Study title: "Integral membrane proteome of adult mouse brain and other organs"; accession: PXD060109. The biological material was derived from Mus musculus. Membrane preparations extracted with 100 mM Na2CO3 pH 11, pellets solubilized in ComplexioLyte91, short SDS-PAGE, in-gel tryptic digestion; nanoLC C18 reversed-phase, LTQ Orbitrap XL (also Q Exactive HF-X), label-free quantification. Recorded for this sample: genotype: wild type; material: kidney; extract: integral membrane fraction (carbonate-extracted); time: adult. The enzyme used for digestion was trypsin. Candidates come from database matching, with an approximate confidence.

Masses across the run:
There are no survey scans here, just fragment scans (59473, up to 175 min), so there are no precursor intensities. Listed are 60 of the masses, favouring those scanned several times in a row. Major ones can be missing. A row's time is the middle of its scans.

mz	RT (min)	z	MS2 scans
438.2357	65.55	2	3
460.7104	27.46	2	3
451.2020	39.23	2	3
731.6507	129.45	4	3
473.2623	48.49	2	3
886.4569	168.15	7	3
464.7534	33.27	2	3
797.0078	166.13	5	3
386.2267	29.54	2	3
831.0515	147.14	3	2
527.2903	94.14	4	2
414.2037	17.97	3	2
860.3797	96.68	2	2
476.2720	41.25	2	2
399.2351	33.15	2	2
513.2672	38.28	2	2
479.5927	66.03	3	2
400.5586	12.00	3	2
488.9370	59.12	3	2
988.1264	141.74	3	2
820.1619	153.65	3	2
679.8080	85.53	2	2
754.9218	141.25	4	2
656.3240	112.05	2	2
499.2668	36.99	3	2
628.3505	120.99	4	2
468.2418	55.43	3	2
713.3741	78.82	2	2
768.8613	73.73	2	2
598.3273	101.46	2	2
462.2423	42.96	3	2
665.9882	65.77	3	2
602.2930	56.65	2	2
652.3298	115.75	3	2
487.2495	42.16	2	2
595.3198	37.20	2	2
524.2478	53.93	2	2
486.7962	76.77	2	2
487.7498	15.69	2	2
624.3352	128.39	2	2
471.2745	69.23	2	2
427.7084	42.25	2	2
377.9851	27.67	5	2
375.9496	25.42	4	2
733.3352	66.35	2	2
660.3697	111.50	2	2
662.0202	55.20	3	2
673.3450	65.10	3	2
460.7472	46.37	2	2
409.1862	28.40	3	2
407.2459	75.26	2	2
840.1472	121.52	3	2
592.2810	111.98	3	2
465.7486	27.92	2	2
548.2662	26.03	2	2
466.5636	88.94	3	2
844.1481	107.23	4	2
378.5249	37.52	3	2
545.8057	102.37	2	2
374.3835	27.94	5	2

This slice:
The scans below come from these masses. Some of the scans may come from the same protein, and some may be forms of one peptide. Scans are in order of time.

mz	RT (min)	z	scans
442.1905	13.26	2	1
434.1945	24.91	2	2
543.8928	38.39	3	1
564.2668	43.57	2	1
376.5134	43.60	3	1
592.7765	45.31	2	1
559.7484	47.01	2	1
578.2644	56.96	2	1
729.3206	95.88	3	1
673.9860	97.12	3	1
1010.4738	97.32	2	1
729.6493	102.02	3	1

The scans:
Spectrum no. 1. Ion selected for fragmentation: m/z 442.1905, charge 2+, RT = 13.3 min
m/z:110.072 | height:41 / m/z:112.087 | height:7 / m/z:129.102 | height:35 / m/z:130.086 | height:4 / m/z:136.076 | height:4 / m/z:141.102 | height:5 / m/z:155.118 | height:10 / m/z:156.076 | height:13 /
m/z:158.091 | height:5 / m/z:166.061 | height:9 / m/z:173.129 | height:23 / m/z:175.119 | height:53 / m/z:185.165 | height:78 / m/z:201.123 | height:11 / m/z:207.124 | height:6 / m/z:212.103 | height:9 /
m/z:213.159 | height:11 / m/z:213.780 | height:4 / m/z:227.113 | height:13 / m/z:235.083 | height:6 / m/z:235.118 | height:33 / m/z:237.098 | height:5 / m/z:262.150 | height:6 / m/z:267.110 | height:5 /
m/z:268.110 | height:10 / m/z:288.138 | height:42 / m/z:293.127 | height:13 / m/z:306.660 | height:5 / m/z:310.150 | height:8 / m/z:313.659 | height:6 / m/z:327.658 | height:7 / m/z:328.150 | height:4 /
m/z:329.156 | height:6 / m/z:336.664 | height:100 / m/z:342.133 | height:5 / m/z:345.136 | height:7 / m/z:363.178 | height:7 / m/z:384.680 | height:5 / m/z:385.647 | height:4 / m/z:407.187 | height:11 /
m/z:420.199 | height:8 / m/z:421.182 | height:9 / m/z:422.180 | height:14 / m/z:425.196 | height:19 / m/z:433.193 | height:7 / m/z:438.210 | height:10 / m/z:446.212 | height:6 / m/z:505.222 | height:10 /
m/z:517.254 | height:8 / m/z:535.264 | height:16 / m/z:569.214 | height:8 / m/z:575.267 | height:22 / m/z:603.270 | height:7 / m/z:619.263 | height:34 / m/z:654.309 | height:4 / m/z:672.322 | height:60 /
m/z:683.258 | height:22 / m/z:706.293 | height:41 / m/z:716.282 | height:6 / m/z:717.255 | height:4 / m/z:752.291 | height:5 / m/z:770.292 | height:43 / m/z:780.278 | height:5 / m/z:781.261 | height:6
Likeliest peptide: LSNM[Oxidation]C[Carbamidomethyl]SR (99%)
Source protein: Cubilin (Cubn, Q9JLB4)
Peak assignments: 175.119 is y1, 262.150 is y2, 422.180 is y3, 569.214 is y4, 683.258 is y5, 342.133 is y5^2+, 770.292 is y6, 385.647 is y6^2+, 201.123 is b2, 158.091 is y1-NH3, 619.263 is y5-CH4SO, 706.293 is y6-CH4SO, 173.129 is a2, 112.087 is R-NH3 immonium

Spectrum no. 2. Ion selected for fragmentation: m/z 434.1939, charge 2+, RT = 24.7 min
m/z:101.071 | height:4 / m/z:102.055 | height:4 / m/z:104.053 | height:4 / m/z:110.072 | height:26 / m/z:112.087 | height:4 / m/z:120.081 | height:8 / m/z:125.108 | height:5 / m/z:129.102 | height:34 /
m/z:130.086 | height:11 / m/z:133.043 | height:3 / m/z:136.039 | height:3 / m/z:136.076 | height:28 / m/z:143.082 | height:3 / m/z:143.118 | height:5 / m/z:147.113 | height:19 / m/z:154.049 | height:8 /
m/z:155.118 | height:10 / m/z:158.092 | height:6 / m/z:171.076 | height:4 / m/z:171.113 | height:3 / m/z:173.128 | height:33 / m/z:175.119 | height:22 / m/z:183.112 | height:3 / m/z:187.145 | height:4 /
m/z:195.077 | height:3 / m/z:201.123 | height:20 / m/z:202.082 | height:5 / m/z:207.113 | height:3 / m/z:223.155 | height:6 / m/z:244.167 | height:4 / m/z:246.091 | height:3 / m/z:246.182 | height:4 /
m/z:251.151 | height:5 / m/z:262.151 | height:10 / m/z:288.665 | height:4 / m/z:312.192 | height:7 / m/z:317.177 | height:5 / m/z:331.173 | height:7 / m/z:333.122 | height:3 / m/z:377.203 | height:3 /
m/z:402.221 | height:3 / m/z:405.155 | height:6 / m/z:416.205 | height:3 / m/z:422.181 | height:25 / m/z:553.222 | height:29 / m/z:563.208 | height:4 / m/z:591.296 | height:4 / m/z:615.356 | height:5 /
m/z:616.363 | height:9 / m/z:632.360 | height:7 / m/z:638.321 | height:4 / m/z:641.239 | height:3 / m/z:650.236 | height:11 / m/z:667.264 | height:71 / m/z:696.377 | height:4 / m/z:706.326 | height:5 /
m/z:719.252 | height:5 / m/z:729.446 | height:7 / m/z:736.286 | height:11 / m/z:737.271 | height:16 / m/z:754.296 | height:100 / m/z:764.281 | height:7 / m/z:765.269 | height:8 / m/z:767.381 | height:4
Relative to scan 1, this peptide measures about 15.99 Da lighter. Shared peaks include that scan's b2, y1, y2 and y3. Shifted by that mass: scan 1's y4 to 553.222, y5 to 667.264, y6 to 754.296.
Likeliest peptide: LSNMC[Carbamidomethyl]SR (99%)
Source protein: Cubilin (Cubn, Q9JLB4)
Peak assignments: 175.119 is y1, 262.151 is y2, 422.181 is y3, 553.222 is y4, 667.264 is y5, 754.296 is y6, 201.123 is b2, 158.092 is y1-NH3, 405.155 is y3-NH3, 650.236 is y5-NH3, 736.286 is y6-H2O, 737.271 is y6-NH3, 183.112 is b2-H2O, 173.128 is a2, 202.082 is internal SN, 246.091 is internal NM, 333.122 is internal SNM, 104.053 is M immonium, 112.087 is R-NH3 immonium, 133.043 is C(cam) immonium

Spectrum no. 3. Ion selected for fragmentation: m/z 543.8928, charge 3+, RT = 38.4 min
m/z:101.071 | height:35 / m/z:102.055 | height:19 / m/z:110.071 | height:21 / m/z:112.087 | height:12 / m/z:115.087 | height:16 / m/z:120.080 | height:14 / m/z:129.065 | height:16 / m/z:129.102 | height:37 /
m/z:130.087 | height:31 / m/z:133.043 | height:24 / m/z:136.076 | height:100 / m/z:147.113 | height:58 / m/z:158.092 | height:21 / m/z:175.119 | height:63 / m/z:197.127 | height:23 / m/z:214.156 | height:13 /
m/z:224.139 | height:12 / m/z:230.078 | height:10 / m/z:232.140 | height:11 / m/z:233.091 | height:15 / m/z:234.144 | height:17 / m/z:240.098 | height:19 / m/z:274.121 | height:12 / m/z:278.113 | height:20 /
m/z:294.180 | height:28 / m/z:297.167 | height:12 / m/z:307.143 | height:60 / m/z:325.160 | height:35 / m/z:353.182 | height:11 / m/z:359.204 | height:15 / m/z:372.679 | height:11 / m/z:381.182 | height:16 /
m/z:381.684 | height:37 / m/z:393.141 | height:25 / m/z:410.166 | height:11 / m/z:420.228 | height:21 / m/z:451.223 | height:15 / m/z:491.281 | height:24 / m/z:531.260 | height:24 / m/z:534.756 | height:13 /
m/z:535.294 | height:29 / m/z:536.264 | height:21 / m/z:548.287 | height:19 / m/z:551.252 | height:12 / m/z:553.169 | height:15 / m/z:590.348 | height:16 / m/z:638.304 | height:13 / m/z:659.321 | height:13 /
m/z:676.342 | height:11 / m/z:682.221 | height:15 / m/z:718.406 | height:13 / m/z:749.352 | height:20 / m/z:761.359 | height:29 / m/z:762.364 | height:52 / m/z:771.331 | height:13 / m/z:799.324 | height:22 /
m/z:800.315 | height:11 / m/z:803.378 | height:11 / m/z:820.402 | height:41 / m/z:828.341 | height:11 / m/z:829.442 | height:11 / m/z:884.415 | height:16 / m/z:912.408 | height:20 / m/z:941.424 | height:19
Likeliest peptide: YNDC[Carbamidomethyl]EQGSQQLC[Carbamidomethyl]K (99%)
Source protein: Cubilin (Cubn, Q9JLB4)
Peak assignments: 147.113 is y1, 307.143 is y2, 420.228 is y3, 548.287 is y4, 676.342 is y5, 820.402 is y7, 278.113 is b2, 393.141 is b3, 553.169 is b4, 682.221 is b5, 129.102 is y1-H2O, 130.087 is y1-NH3, 531.260 is y4-NH3, 659.321 is y5-NH3, 803.378 is y7-NH3, 101.071 is Q immonium, 102.055 is E immonium, 133.043 is C(cam) immonium, 136.076 is Y immonium

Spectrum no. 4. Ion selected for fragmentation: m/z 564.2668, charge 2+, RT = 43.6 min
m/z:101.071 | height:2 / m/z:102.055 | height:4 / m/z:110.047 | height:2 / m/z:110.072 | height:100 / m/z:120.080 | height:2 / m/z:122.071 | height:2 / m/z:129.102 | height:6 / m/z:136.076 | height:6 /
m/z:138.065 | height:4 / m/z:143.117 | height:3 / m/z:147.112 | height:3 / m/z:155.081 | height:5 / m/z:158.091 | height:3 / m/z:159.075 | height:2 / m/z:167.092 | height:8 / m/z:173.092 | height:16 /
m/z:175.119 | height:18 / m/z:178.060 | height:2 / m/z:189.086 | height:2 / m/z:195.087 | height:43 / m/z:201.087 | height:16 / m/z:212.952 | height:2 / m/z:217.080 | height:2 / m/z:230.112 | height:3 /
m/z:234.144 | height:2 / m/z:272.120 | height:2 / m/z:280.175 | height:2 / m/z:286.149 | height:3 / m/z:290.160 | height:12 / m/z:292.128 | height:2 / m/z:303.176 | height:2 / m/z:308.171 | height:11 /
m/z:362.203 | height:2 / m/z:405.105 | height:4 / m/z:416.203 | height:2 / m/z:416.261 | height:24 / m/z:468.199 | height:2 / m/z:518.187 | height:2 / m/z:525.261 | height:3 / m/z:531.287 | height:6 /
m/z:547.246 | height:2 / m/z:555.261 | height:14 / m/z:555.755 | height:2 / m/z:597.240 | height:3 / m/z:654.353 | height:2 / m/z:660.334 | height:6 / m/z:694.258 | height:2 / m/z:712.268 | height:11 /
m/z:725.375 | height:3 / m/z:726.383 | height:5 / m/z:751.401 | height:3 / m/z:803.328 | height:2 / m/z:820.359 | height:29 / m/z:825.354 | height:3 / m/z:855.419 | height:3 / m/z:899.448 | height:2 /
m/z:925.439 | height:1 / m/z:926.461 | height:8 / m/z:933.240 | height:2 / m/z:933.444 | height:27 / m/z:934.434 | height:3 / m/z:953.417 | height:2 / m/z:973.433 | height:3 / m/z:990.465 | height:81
Likeliest peptide: HGIC[Carbamidomethyl]EDLQR (99%)
Source protein: Cubilin (Cubn, Q9JLB4)
Peak assignments: 175.119 is y1, 303.176 is y2, 416.261 is y3, 531.287 is y4, 660.334 is y5, 820.359 is y6, 933.444 is y7, 990.465 is y8, 195.087 is b2, 308.171 is b3, 468.199 is b4, 597.240 is b5, 712.268 is b6, 825.354 is b7, 953.417 is b8, 158.091 is y1-NH3, 286.149 is y2-NH3, 803.328 is y6-NH3, 973.433 is y8-NH3, 290.160 is b3-H2O, 694.258 is b6-H2O, 167.092 is a2, 280.175 is a3, 555.261 is parent-H2O^2+, 555.755 is parent-NH3^2+, 405.105 is internal C[Carbamidomethyl]ED, 518.187 is internal IC[Carbamidomethyl]ED, 101.071 is Q immonium, 102.055 is E immonium, 110.072 is H immonium

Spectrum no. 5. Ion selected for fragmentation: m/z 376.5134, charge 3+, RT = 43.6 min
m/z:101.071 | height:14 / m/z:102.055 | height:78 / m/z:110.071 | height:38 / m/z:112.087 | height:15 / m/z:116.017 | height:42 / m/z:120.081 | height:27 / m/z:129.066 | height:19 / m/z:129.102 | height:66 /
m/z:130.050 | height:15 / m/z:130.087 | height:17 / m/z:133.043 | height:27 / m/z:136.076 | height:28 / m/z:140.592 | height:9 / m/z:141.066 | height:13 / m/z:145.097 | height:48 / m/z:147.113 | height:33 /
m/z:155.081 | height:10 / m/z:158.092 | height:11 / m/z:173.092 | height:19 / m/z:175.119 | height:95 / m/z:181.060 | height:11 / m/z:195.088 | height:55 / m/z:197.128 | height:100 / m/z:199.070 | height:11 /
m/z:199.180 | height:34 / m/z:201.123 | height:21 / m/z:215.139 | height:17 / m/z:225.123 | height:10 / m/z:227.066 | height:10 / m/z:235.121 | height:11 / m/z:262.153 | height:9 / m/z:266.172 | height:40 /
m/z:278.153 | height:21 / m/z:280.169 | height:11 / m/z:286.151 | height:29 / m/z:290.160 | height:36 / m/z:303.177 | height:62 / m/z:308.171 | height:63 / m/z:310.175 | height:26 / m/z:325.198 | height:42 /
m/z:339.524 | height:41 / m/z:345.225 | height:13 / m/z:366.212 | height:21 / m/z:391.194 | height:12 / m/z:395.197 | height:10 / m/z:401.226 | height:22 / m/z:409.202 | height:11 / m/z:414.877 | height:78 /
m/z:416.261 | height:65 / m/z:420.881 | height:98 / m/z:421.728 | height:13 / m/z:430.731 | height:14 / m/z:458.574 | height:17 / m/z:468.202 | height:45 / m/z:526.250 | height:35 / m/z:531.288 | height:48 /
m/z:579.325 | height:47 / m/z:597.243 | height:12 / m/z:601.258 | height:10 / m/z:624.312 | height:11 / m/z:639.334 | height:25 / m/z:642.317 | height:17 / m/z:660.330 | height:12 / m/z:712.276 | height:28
Same neutral mass as scan 4, in a different charge state and at about the same time. Shared peaks include scan 4's b4, b5, b6, y1, y2, y3, y4 and y5.
Likeliest peptide: HGIC[Carbamidomethyl]EDLQR (99%)
Source protein: Cubilin (Cubn, Q9JLB4)
Peak assignments: 175.119 is y1, 303.177 is y2, 416.261 is y3, 531.288 is y4, 660.330 is y5, 195.088 is b2, 308.171 is b3, 468.202 is b4, 597.243 is b5, 712.276 is b6, 158.092 is y1-NH3, 286.151 is y2-NH3, 642.317 is y5-H2O, 290.160 is b3-H2O, 101.071 is Q immonium, 102.055 is E immonium, 110.071 is H immonium, 112.087 is R-NH3 immonium, 133.043 is C(cam) immonium

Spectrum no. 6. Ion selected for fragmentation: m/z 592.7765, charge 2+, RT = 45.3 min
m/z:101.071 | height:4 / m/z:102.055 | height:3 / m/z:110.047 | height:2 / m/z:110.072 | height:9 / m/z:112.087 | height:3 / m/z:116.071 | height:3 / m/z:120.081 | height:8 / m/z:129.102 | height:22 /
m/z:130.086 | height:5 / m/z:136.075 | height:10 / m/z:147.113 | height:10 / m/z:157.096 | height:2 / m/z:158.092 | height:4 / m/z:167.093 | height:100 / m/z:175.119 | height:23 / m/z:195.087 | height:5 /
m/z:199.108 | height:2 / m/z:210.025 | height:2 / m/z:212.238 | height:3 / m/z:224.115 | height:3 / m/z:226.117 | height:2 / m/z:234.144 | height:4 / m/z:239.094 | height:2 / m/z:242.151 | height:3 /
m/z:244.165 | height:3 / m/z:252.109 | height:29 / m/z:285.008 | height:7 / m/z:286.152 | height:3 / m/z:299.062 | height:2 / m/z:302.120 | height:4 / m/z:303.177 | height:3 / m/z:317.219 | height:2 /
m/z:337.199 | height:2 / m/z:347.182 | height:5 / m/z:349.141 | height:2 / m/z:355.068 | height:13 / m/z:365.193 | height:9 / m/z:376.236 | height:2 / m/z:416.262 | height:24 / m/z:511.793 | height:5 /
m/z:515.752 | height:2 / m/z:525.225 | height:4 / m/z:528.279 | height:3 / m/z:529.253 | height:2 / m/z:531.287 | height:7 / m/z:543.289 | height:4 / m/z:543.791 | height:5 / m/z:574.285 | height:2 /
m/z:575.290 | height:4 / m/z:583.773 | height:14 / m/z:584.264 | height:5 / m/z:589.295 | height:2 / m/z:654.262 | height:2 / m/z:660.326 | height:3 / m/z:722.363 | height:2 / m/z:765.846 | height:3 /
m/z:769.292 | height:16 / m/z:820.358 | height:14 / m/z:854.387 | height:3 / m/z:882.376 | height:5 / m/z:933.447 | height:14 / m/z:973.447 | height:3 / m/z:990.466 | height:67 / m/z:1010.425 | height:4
Compared with scan 4, the neutral mass is about 57.02 Da heavier. Shared peaks include that scan's y1, y2, y3, y4, y5, y6, y7 and y8. Shifted by that mass: that scan's b2 to 252.109, b3 to 365.193, b4 to 525.225, b5 to 654.262, b6 to 769.292.
Likeliest peptide: H[Carbamidomethyl]GIC[Carbamidomethyl]EDLQR (80%); [Carbamidomethyl]-HGIC[Carbamidomethyl]EDLQR (10%)
The doubt is over which residue is modified.
Source protein: Cubilin (Cubn, Q9JLB4)
Peak assignments for the first candidate: 175.119 is y1, 303.177 is y2, 416.262 is y3, 531.287 is y4, 660.326 is y5, 820.358 is y6, 933.447 is y7, 990.466 is y8, 252.109 is b2, 365.193 is b3, 525.225 is b4, 654.262 is b5, 769.292 is b6, 882.376 is b7, 1010.425 is b8, 158.092 is y1-NH3, 286.152 is y2-NH3, 973.447 is y8-NH3, 347.182 is b3-H2O, 167.093 is a1, 224.115 is a2, 337.199 is a3, 854.387 is a7, 583.773 is parent-H2O^2+, 584.264 is parent-NH3^2+, 242.151 is internal LQ, 101.071 is Q immonium, 102.055 is E immonium, 110.072 is H immonium, 112.087 is R-NH3 immonium

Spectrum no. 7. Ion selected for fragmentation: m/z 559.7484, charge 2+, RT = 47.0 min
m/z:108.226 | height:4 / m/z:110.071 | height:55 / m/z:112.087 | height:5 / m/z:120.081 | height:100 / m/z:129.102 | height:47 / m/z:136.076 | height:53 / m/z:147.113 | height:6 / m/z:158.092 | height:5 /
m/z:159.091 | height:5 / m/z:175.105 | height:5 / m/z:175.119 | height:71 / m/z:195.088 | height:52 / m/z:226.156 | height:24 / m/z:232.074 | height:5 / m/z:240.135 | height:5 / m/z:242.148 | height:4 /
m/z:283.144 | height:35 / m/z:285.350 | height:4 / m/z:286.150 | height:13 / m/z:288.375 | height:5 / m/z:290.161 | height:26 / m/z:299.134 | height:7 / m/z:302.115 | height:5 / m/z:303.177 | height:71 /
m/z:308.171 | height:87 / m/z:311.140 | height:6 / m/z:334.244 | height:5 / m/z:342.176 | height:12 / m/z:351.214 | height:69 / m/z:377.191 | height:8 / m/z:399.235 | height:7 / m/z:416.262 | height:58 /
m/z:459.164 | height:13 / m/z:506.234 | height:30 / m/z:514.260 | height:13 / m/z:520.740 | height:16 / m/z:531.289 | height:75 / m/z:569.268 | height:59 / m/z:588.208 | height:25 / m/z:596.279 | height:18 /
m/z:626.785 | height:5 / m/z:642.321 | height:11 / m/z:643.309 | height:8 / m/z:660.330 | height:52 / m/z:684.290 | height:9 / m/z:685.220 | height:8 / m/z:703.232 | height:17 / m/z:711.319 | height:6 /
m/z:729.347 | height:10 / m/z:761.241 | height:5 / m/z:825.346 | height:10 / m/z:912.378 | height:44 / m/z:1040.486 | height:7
Against scan 5, the neutral mass is about 9.04 Da lighter. The peaks in common include scan 5's b2, b3, y1, y2, y3, y4 and y5. Shifted by that mass: scan 5's b4 to 459.164, b5 to 588.208, b6 to 703.232.
Likeliest peptide: HGIC[Trioxidation]EDLQR (90%)
Source protein: Cubilin (Cubn, Q9JLB4)
Peak assignments: 175.119 is y1, 303.177 is y2, 416.262 is y3, 531.289 is y4, 660.330 is y5, 195.088 is b2, 308.171 is b3, 459.164 is b4, 588.208 is b5, 703.232 is b6, 158.092 is y1-NH3, 286.150 is y2-NH3, 399.235 is y3-NH3, 514.260 is y4-NH3, 642.321 is y5-H2O, 643.309 is y5-NH3, 290.161 is b3-H2O, 685.220 is b6-H2O, 242.148 is internal LQ, 110.071 is H immonium, 112.087 is R-NH3 immonium

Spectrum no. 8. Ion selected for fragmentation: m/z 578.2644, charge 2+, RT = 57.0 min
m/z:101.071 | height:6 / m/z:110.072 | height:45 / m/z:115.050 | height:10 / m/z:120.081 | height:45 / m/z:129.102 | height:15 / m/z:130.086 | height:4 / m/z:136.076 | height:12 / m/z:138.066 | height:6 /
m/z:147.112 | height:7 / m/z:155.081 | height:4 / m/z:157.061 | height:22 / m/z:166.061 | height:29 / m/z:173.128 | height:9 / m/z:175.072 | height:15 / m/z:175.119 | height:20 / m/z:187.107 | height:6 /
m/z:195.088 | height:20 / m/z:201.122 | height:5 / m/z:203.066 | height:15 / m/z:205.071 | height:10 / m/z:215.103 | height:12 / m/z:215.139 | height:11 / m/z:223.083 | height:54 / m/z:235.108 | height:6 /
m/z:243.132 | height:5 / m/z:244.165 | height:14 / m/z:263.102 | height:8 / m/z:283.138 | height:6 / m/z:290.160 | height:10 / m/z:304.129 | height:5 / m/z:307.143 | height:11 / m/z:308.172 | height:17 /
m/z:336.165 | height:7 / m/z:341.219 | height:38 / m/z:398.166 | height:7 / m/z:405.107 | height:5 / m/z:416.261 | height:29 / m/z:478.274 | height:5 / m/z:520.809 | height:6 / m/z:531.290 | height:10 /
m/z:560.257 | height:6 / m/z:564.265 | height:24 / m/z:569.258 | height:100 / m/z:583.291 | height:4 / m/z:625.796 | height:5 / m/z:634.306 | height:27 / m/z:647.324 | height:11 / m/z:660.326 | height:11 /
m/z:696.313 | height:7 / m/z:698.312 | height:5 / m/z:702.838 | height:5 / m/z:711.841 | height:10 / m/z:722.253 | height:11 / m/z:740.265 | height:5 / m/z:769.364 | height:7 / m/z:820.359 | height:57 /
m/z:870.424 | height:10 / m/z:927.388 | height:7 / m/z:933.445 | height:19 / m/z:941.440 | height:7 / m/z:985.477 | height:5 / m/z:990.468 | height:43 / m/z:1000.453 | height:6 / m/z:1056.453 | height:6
Compared with scan 4, the neutral mass is about 28.00 Da heavier. The peaks in common include that scan's y1, y3, y4, y5, y6, y7 and y8. Shifted by that mass: scan 4's b2 to 223.083, b3 to 336.165, b6 to 740.265.
Likeliest peptide: [Formyl]-HGIC[Carbamidomethyl]EDLQR (85%)
Source protein: Cubilin (Cubn, Q9JLB4)
Peak assignments: 175.119 is y1, 416.261 is y3, 531.290 is y4, 660.326 is y5, 820.359 is y6, 933.445 is y7, 990.468 is y8, 166.061 is b1, 223.083 is b2, 336.165 is b3, 740.265 is b6, 205.071 is b2-H2O, 722.253 is b6-H2O, 138.066 is a1, 195.088 is a2, 308.172 is a3, 569.258 is parent-H2O^2+, 405.107 is internal C[Carbamidomethyl]ED, 101.071 is Q immonium, 110.072 is H immonium

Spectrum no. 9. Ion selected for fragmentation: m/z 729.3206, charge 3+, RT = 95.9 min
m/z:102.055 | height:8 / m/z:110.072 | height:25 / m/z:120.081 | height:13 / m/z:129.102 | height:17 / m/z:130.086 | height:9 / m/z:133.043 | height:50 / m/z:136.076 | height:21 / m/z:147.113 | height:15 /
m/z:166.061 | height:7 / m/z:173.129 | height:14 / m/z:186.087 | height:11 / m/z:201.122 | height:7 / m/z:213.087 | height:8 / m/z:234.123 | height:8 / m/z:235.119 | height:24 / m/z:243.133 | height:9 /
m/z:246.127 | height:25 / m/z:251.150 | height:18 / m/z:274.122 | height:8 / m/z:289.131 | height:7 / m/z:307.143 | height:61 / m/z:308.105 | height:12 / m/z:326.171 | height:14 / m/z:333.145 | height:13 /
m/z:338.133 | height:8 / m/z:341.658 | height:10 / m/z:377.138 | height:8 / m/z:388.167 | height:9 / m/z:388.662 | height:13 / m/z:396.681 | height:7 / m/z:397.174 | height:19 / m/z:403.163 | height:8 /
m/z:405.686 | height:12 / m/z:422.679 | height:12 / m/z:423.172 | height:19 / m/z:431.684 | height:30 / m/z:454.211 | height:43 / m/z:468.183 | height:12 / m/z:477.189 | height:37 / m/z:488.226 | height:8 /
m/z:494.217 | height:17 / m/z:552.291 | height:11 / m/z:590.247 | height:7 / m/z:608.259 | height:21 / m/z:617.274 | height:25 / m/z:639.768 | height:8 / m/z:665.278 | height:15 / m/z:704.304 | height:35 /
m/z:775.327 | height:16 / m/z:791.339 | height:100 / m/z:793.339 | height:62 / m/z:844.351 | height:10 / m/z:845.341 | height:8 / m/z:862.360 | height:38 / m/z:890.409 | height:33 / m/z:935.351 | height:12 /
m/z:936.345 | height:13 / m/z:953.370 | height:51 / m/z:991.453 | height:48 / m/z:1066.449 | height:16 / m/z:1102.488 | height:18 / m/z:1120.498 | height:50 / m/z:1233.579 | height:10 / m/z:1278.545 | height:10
Likeliest peptide: HPC[Carbamidomethyl]VNGQC[Carbamidomethyl]IETVSSYFC[Carbamidomethyl]K (99%)
Source protein: Cubilin (Cubn, Q9JLB4)
Peak assignments: 147.113 is y1, 307.143 is y2, 454.211 is y3, 617.274 is y4, 704.304 is y5, 791.339 is y6, 890.409 is y7, 991.453 is y8, 1120.498 is y9, 1233.579 is y10, 235.119 is b2, 494.217 is b4, 608.259 is b5, 665.278 is b6, 333.145 is b6^2+, 793.339 is b7, 397.174 is b7^2+, 953.370 is b8, 477.189 is b8^2+, 1066.449 is b9, 129.102 is y1-H2O, 130.086 is y1-NH3, 289.131 is y2-H2O, 1102.488 is y9-H2O, 377.138 is b3-H2O, 590.247 is b5-H2O, 775.327 is b7-H2O, 388.167 is b7-H2O^2+, 388.662 is b7-NH3^2+, 936.345 is b8-NH3, 468.183 is b8-H2O^2+, 1278.545 is b11-H2O, 639.768 is b11-H2O^2+, 173.129 is internal TV-CO, 186.087 is internal GQ, 201.122 is internal TV, 243.133 is internal IE, 246.127 is internal C[Carbamidomethyl]I-CO, 274.122 is internal C[Carbamidomethyl]I, 308.105 is internal FC[Carbamidomethyl], 338.133 is internal SSY, 403.163 is internal C[Carbamidomethyl]IE, 102.055 is E immonium, 110.072 is H immonium, 120.081 is F immonium, 133.043 is C(cam) immonium, 136.076 is Y immonium

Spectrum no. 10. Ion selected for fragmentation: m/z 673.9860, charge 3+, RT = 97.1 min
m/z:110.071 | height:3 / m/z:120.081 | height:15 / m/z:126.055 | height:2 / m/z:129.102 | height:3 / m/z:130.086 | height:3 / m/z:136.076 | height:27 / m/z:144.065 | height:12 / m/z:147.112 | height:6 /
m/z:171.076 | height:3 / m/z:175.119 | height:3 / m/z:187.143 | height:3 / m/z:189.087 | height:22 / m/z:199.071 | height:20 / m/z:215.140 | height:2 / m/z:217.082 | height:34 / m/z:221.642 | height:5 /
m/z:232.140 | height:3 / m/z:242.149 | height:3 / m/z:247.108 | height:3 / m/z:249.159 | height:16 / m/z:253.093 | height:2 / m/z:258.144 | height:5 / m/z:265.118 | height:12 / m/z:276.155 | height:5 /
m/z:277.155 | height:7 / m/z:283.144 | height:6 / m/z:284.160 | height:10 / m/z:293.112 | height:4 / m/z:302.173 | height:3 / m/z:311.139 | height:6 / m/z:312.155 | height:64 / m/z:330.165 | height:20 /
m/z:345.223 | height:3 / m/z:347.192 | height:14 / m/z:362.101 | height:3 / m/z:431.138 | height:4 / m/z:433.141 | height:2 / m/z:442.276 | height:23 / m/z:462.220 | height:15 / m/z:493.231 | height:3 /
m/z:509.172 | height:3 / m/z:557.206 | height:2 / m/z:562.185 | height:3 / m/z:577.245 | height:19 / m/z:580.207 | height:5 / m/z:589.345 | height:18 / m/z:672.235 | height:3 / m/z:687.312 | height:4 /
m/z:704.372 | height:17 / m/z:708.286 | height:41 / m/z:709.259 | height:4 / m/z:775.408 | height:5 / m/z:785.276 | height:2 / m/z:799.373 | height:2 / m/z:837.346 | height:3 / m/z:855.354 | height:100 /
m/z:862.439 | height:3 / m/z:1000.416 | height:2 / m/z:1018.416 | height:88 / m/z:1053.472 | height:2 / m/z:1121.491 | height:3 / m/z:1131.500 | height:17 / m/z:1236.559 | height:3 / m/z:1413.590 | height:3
Likeliest peptide: EYLQIHDGDSSADFPLGR (99%)
Source protein: Cubilin (Cubn, Q9JLB4)
Peak assignments: 175.119 is y1, 232.140 is y2, 345.223 is y3, 442.276 is y4, 221.642 is y4^2+, 589.345 is y5, 704.372 is y6, 775.408 is y7, 862.439 is y8, 687.312 is y13^2+, 293.112 is b2, 1053.472 is b9-H2O, 1413.590 is b13-H2O, 265.118 is a2, 110.071 is H immonium, 120.081 is F immonium, 136.076 is Y immonium
Looks chimeric with: DTLYFMDDAEK, charge 2, m/z 674.29; its peaks: 147.112 is y1, 217.082 is b2, 276.155 is y2, 330.165 is b3, 347.192 is y3, 462.220 is y4, 493.231 is b4, 577.245 is y5, 708.286 is y6, 855.354 is y7, 1018.416 is y8, 1131.500 is y9

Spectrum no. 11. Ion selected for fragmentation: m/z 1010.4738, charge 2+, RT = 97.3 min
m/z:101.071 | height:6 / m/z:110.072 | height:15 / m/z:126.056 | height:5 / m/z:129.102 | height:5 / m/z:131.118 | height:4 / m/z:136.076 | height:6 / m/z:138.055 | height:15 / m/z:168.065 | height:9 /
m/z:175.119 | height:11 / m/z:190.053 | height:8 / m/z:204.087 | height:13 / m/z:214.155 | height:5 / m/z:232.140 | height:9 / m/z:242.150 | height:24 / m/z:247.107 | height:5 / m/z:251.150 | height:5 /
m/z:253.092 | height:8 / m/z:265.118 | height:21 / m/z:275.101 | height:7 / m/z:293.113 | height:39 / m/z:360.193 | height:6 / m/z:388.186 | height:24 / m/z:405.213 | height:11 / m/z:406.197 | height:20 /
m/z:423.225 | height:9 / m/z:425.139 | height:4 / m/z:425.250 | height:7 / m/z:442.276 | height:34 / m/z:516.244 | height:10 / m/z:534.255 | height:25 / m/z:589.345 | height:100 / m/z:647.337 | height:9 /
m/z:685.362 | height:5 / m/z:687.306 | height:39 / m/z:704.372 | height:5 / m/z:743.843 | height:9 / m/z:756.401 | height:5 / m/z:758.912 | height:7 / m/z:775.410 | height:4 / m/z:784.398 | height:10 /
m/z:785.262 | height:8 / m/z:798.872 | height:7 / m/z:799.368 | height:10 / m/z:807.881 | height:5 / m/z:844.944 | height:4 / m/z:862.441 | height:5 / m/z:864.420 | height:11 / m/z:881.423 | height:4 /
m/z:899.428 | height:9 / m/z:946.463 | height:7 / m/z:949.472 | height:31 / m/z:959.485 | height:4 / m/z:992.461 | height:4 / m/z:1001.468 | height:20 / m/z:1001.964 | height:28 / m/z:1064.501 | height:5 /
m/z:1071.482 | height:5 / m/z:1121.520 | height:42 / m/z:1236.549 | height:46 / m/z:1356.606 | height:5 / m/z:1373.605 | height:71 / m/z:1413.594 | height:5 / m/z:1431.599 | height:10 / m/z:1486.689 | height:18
Same neutral mass as scan 10, in a different charge state and at about the same time. Shared peaks include that scan's y1, y2, y4, y5, y6, y7, y8 and y13^2+.
Likeliest peptide: EYLQIHDGDSSADFPLGR (99%)
Source protein: Cubilin (Cubn, Q9JLB4)
Peak assignments: 175.119 is y1, 232.140 is y2, 442.276 is y4, 589.345 is y5, 704.372 is y6, 775.410 is y7, 862.441 is y8, 949.472 is y9, 1064.501 is y10, 1121.520 is y11, 1236.549 is y12, 1373.605 is y13, 687.306 is y13^2+, 1486.689 is y14, 743.843 is y14^2+, 807.881 is y15^2+, 864.420 is y16^2+, 293.113 is b2, 406.197 is b3, 534.255 is b4, 647.337 is b5, 784.398 is b6, 899.428 is b7, 1071.482 is b9, 1431.599 is b13, 425.250 is y4-NH3, 798.872 is y15-H2O^2+, 799.368 is y15-NH3^2+, 275.101 is b2-H2O, 388.186 is b3-H2O, 516.244 is b4-H2O, 1413.594 is b13-H2O, 265.118 is a2, 756.401 is a6, 1001.468 is parent-H2O^2+, 1001.964 is parent-NH3^2+, 214.155 is internal LQ-CO, 242.150 is internal LQ, 251.150 is internal IH, 253.092 is internal HD, 405.213 is internal YLQ, 425.139 is internal HDGD, 101.071 is Q immonium, 110.072 is H immonium, 136.076 is Y immonium

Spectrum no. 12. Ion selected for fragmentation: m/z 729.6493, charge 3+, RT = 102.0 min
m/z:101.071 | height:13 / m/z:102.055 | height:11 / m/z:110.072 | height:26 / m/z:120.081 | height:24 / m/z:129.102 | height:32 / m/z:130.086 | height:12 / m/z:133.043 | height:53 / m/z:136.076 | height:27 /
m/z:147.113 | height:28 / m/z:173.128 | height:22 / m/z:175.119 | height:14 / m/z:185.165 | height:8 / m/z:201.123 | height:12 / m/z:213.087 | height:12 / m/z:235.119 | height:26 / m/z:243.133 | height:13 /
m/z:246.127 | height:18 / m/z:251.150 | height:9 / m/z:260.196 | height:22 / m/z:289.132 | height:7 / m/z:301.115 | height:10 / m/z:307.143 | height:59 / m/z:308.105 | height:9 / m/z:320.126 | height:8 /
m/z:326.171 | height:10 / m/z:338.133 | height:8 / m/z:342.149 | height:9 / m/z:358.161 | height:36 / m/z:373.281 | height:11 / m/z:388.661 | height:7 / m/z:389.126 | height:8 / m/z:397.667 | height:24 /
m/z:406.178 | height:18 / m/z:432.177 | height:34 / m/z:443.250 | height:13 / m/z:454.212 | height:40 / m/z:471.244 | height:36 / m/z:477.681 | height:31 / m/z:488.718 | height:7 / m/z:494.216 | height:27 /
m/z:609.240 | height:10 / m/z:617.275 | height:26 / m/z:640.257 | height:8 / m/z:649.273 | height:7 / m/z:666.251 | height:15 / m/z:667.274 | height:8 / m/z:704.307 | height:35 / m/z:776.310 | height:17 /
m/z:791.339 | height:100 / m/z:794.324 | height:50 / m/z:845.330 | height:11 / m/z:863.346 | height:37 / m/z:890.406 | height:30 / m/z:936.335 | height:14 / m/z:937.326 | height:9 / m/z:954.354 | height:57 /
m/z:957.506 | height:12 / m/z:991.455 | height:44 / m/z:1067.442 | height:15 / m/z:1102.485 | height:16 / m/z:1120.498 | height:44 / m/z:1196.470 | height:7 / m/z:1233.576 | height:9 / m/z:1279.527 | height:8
Compared with scan 9, this peptide measures about 0.99 Da heavier. Recurring here: that scan's y3, y4, y5, y6, y7, y8, y9 and y10. Moved by the same mass, divided by the ion's charge: that scan's b5 to 609.240, b7 to 794.324, b7^2+ to 397.667, b8 to 954.354, b8^2+ to 477.681.
Likeliest peptide: HPC[Carbamidomethyl]VN[Deamidated]GQC[Carbamidomethyl]IETVSSYFC[Carbamidomethyl]K (98%)
Source protein: Cubilin (Cubn, Q9JLB4)
Peak assignments: 147.113 is y1, 307.143 is y2, 454.212 is y3, 617.275 is y4, 704.307 is y5, 791.339 is y6, 890.406 is y7, 991.455 is y8, 1120.498 is y9, 1233.576 is y10, 235.119 is b2, 494.216 is b4, 609.240 is b5, 794.324 is b7, 397.667 is b7^2+, 954.354 is b8, 477.681 is b8^2+, 1067.442 is b9, 649.273 is b11^2+, 129.102 is y1-H2O, 130.086 is y1-NH3, 289.132 is y2-H2O, 1102.485 is y9-H2O, 776.310 is b7-H2O, 388.661 is b7-H2O^2+, 936.335 is b8-H2O, 937.326 is b8-NH3, 1279.527 is b11-H2O, 640.257 is b11-H2O^2+, 173.128 is internal TV-CO, 201.123 is internal TV, 243.133 is internal IE, 301.115 is internal N[Deamidated]GQ, 308.105 is internal FC[Carbamidomethyl], 320.126 is internal SSY-H2O, 338.133 is internal SSY, 443.250 is internal IETV, 101.071 is Q immonium, 102.055 is E immonium, 110.072 is H immonium, 120.081 is F immonium, 133.043 is C(cam) immonium, 136.076 is Y immonium

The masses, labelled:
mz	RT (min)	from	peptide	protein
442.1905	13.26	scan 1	LSNM[Oxidation]C[Carbamidomethyl]SR	Cubn
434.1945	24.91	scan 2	LSNMC[Carbamidomethyl]SR	Cubn
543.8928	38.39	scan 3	YNDC[Carbamidomethyl]EQGSQQLC[Carbamidomethyl]K	Cubn
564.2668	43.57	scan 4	HGIC[Carbamidomethyl]EDLQR	Cubn
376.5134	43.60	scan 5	HGIC[Carbamidomethyl]EDLQR	Cubn
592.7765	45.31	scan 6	H[Carbamidomethyl]GIC[Carbamidomethyl]EDLQR (site uncertain)	Cubn
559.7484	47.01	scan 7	HGIC[Trioxidation]EDLQR	Cubn
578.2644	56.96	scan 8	[Formyl]-HGIC[Carbamidomethyl]EDLQR	Cubn
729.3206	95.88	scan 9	HPC[Carbamidomethyl]VNGQC[Carbamidomethyl]IETVSSYFC[Carbamidomethyl]K	Cubn
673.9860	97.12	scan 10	EYLQIHDGDSSADFPLGR	Cubn
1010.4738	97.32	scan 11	EYLQIHDGDSSADFPLGR	Cubn
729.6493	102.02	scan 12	HPC[Carbamidomethyl]VN[Deamidated]GQC[Carbamidomethyl]IETVSSYFC[Carbamidomethyl]K	Cubn

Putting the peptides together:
- Scans 1, 2, 3, 4, 5, 6, 7, 8, 9, 10, 11 and 12: 5 peptides of Cubilin (Cubn, Q9JLB4). These scans cover residues 211-232, 395-419 and 530-547 of its 3623 residues.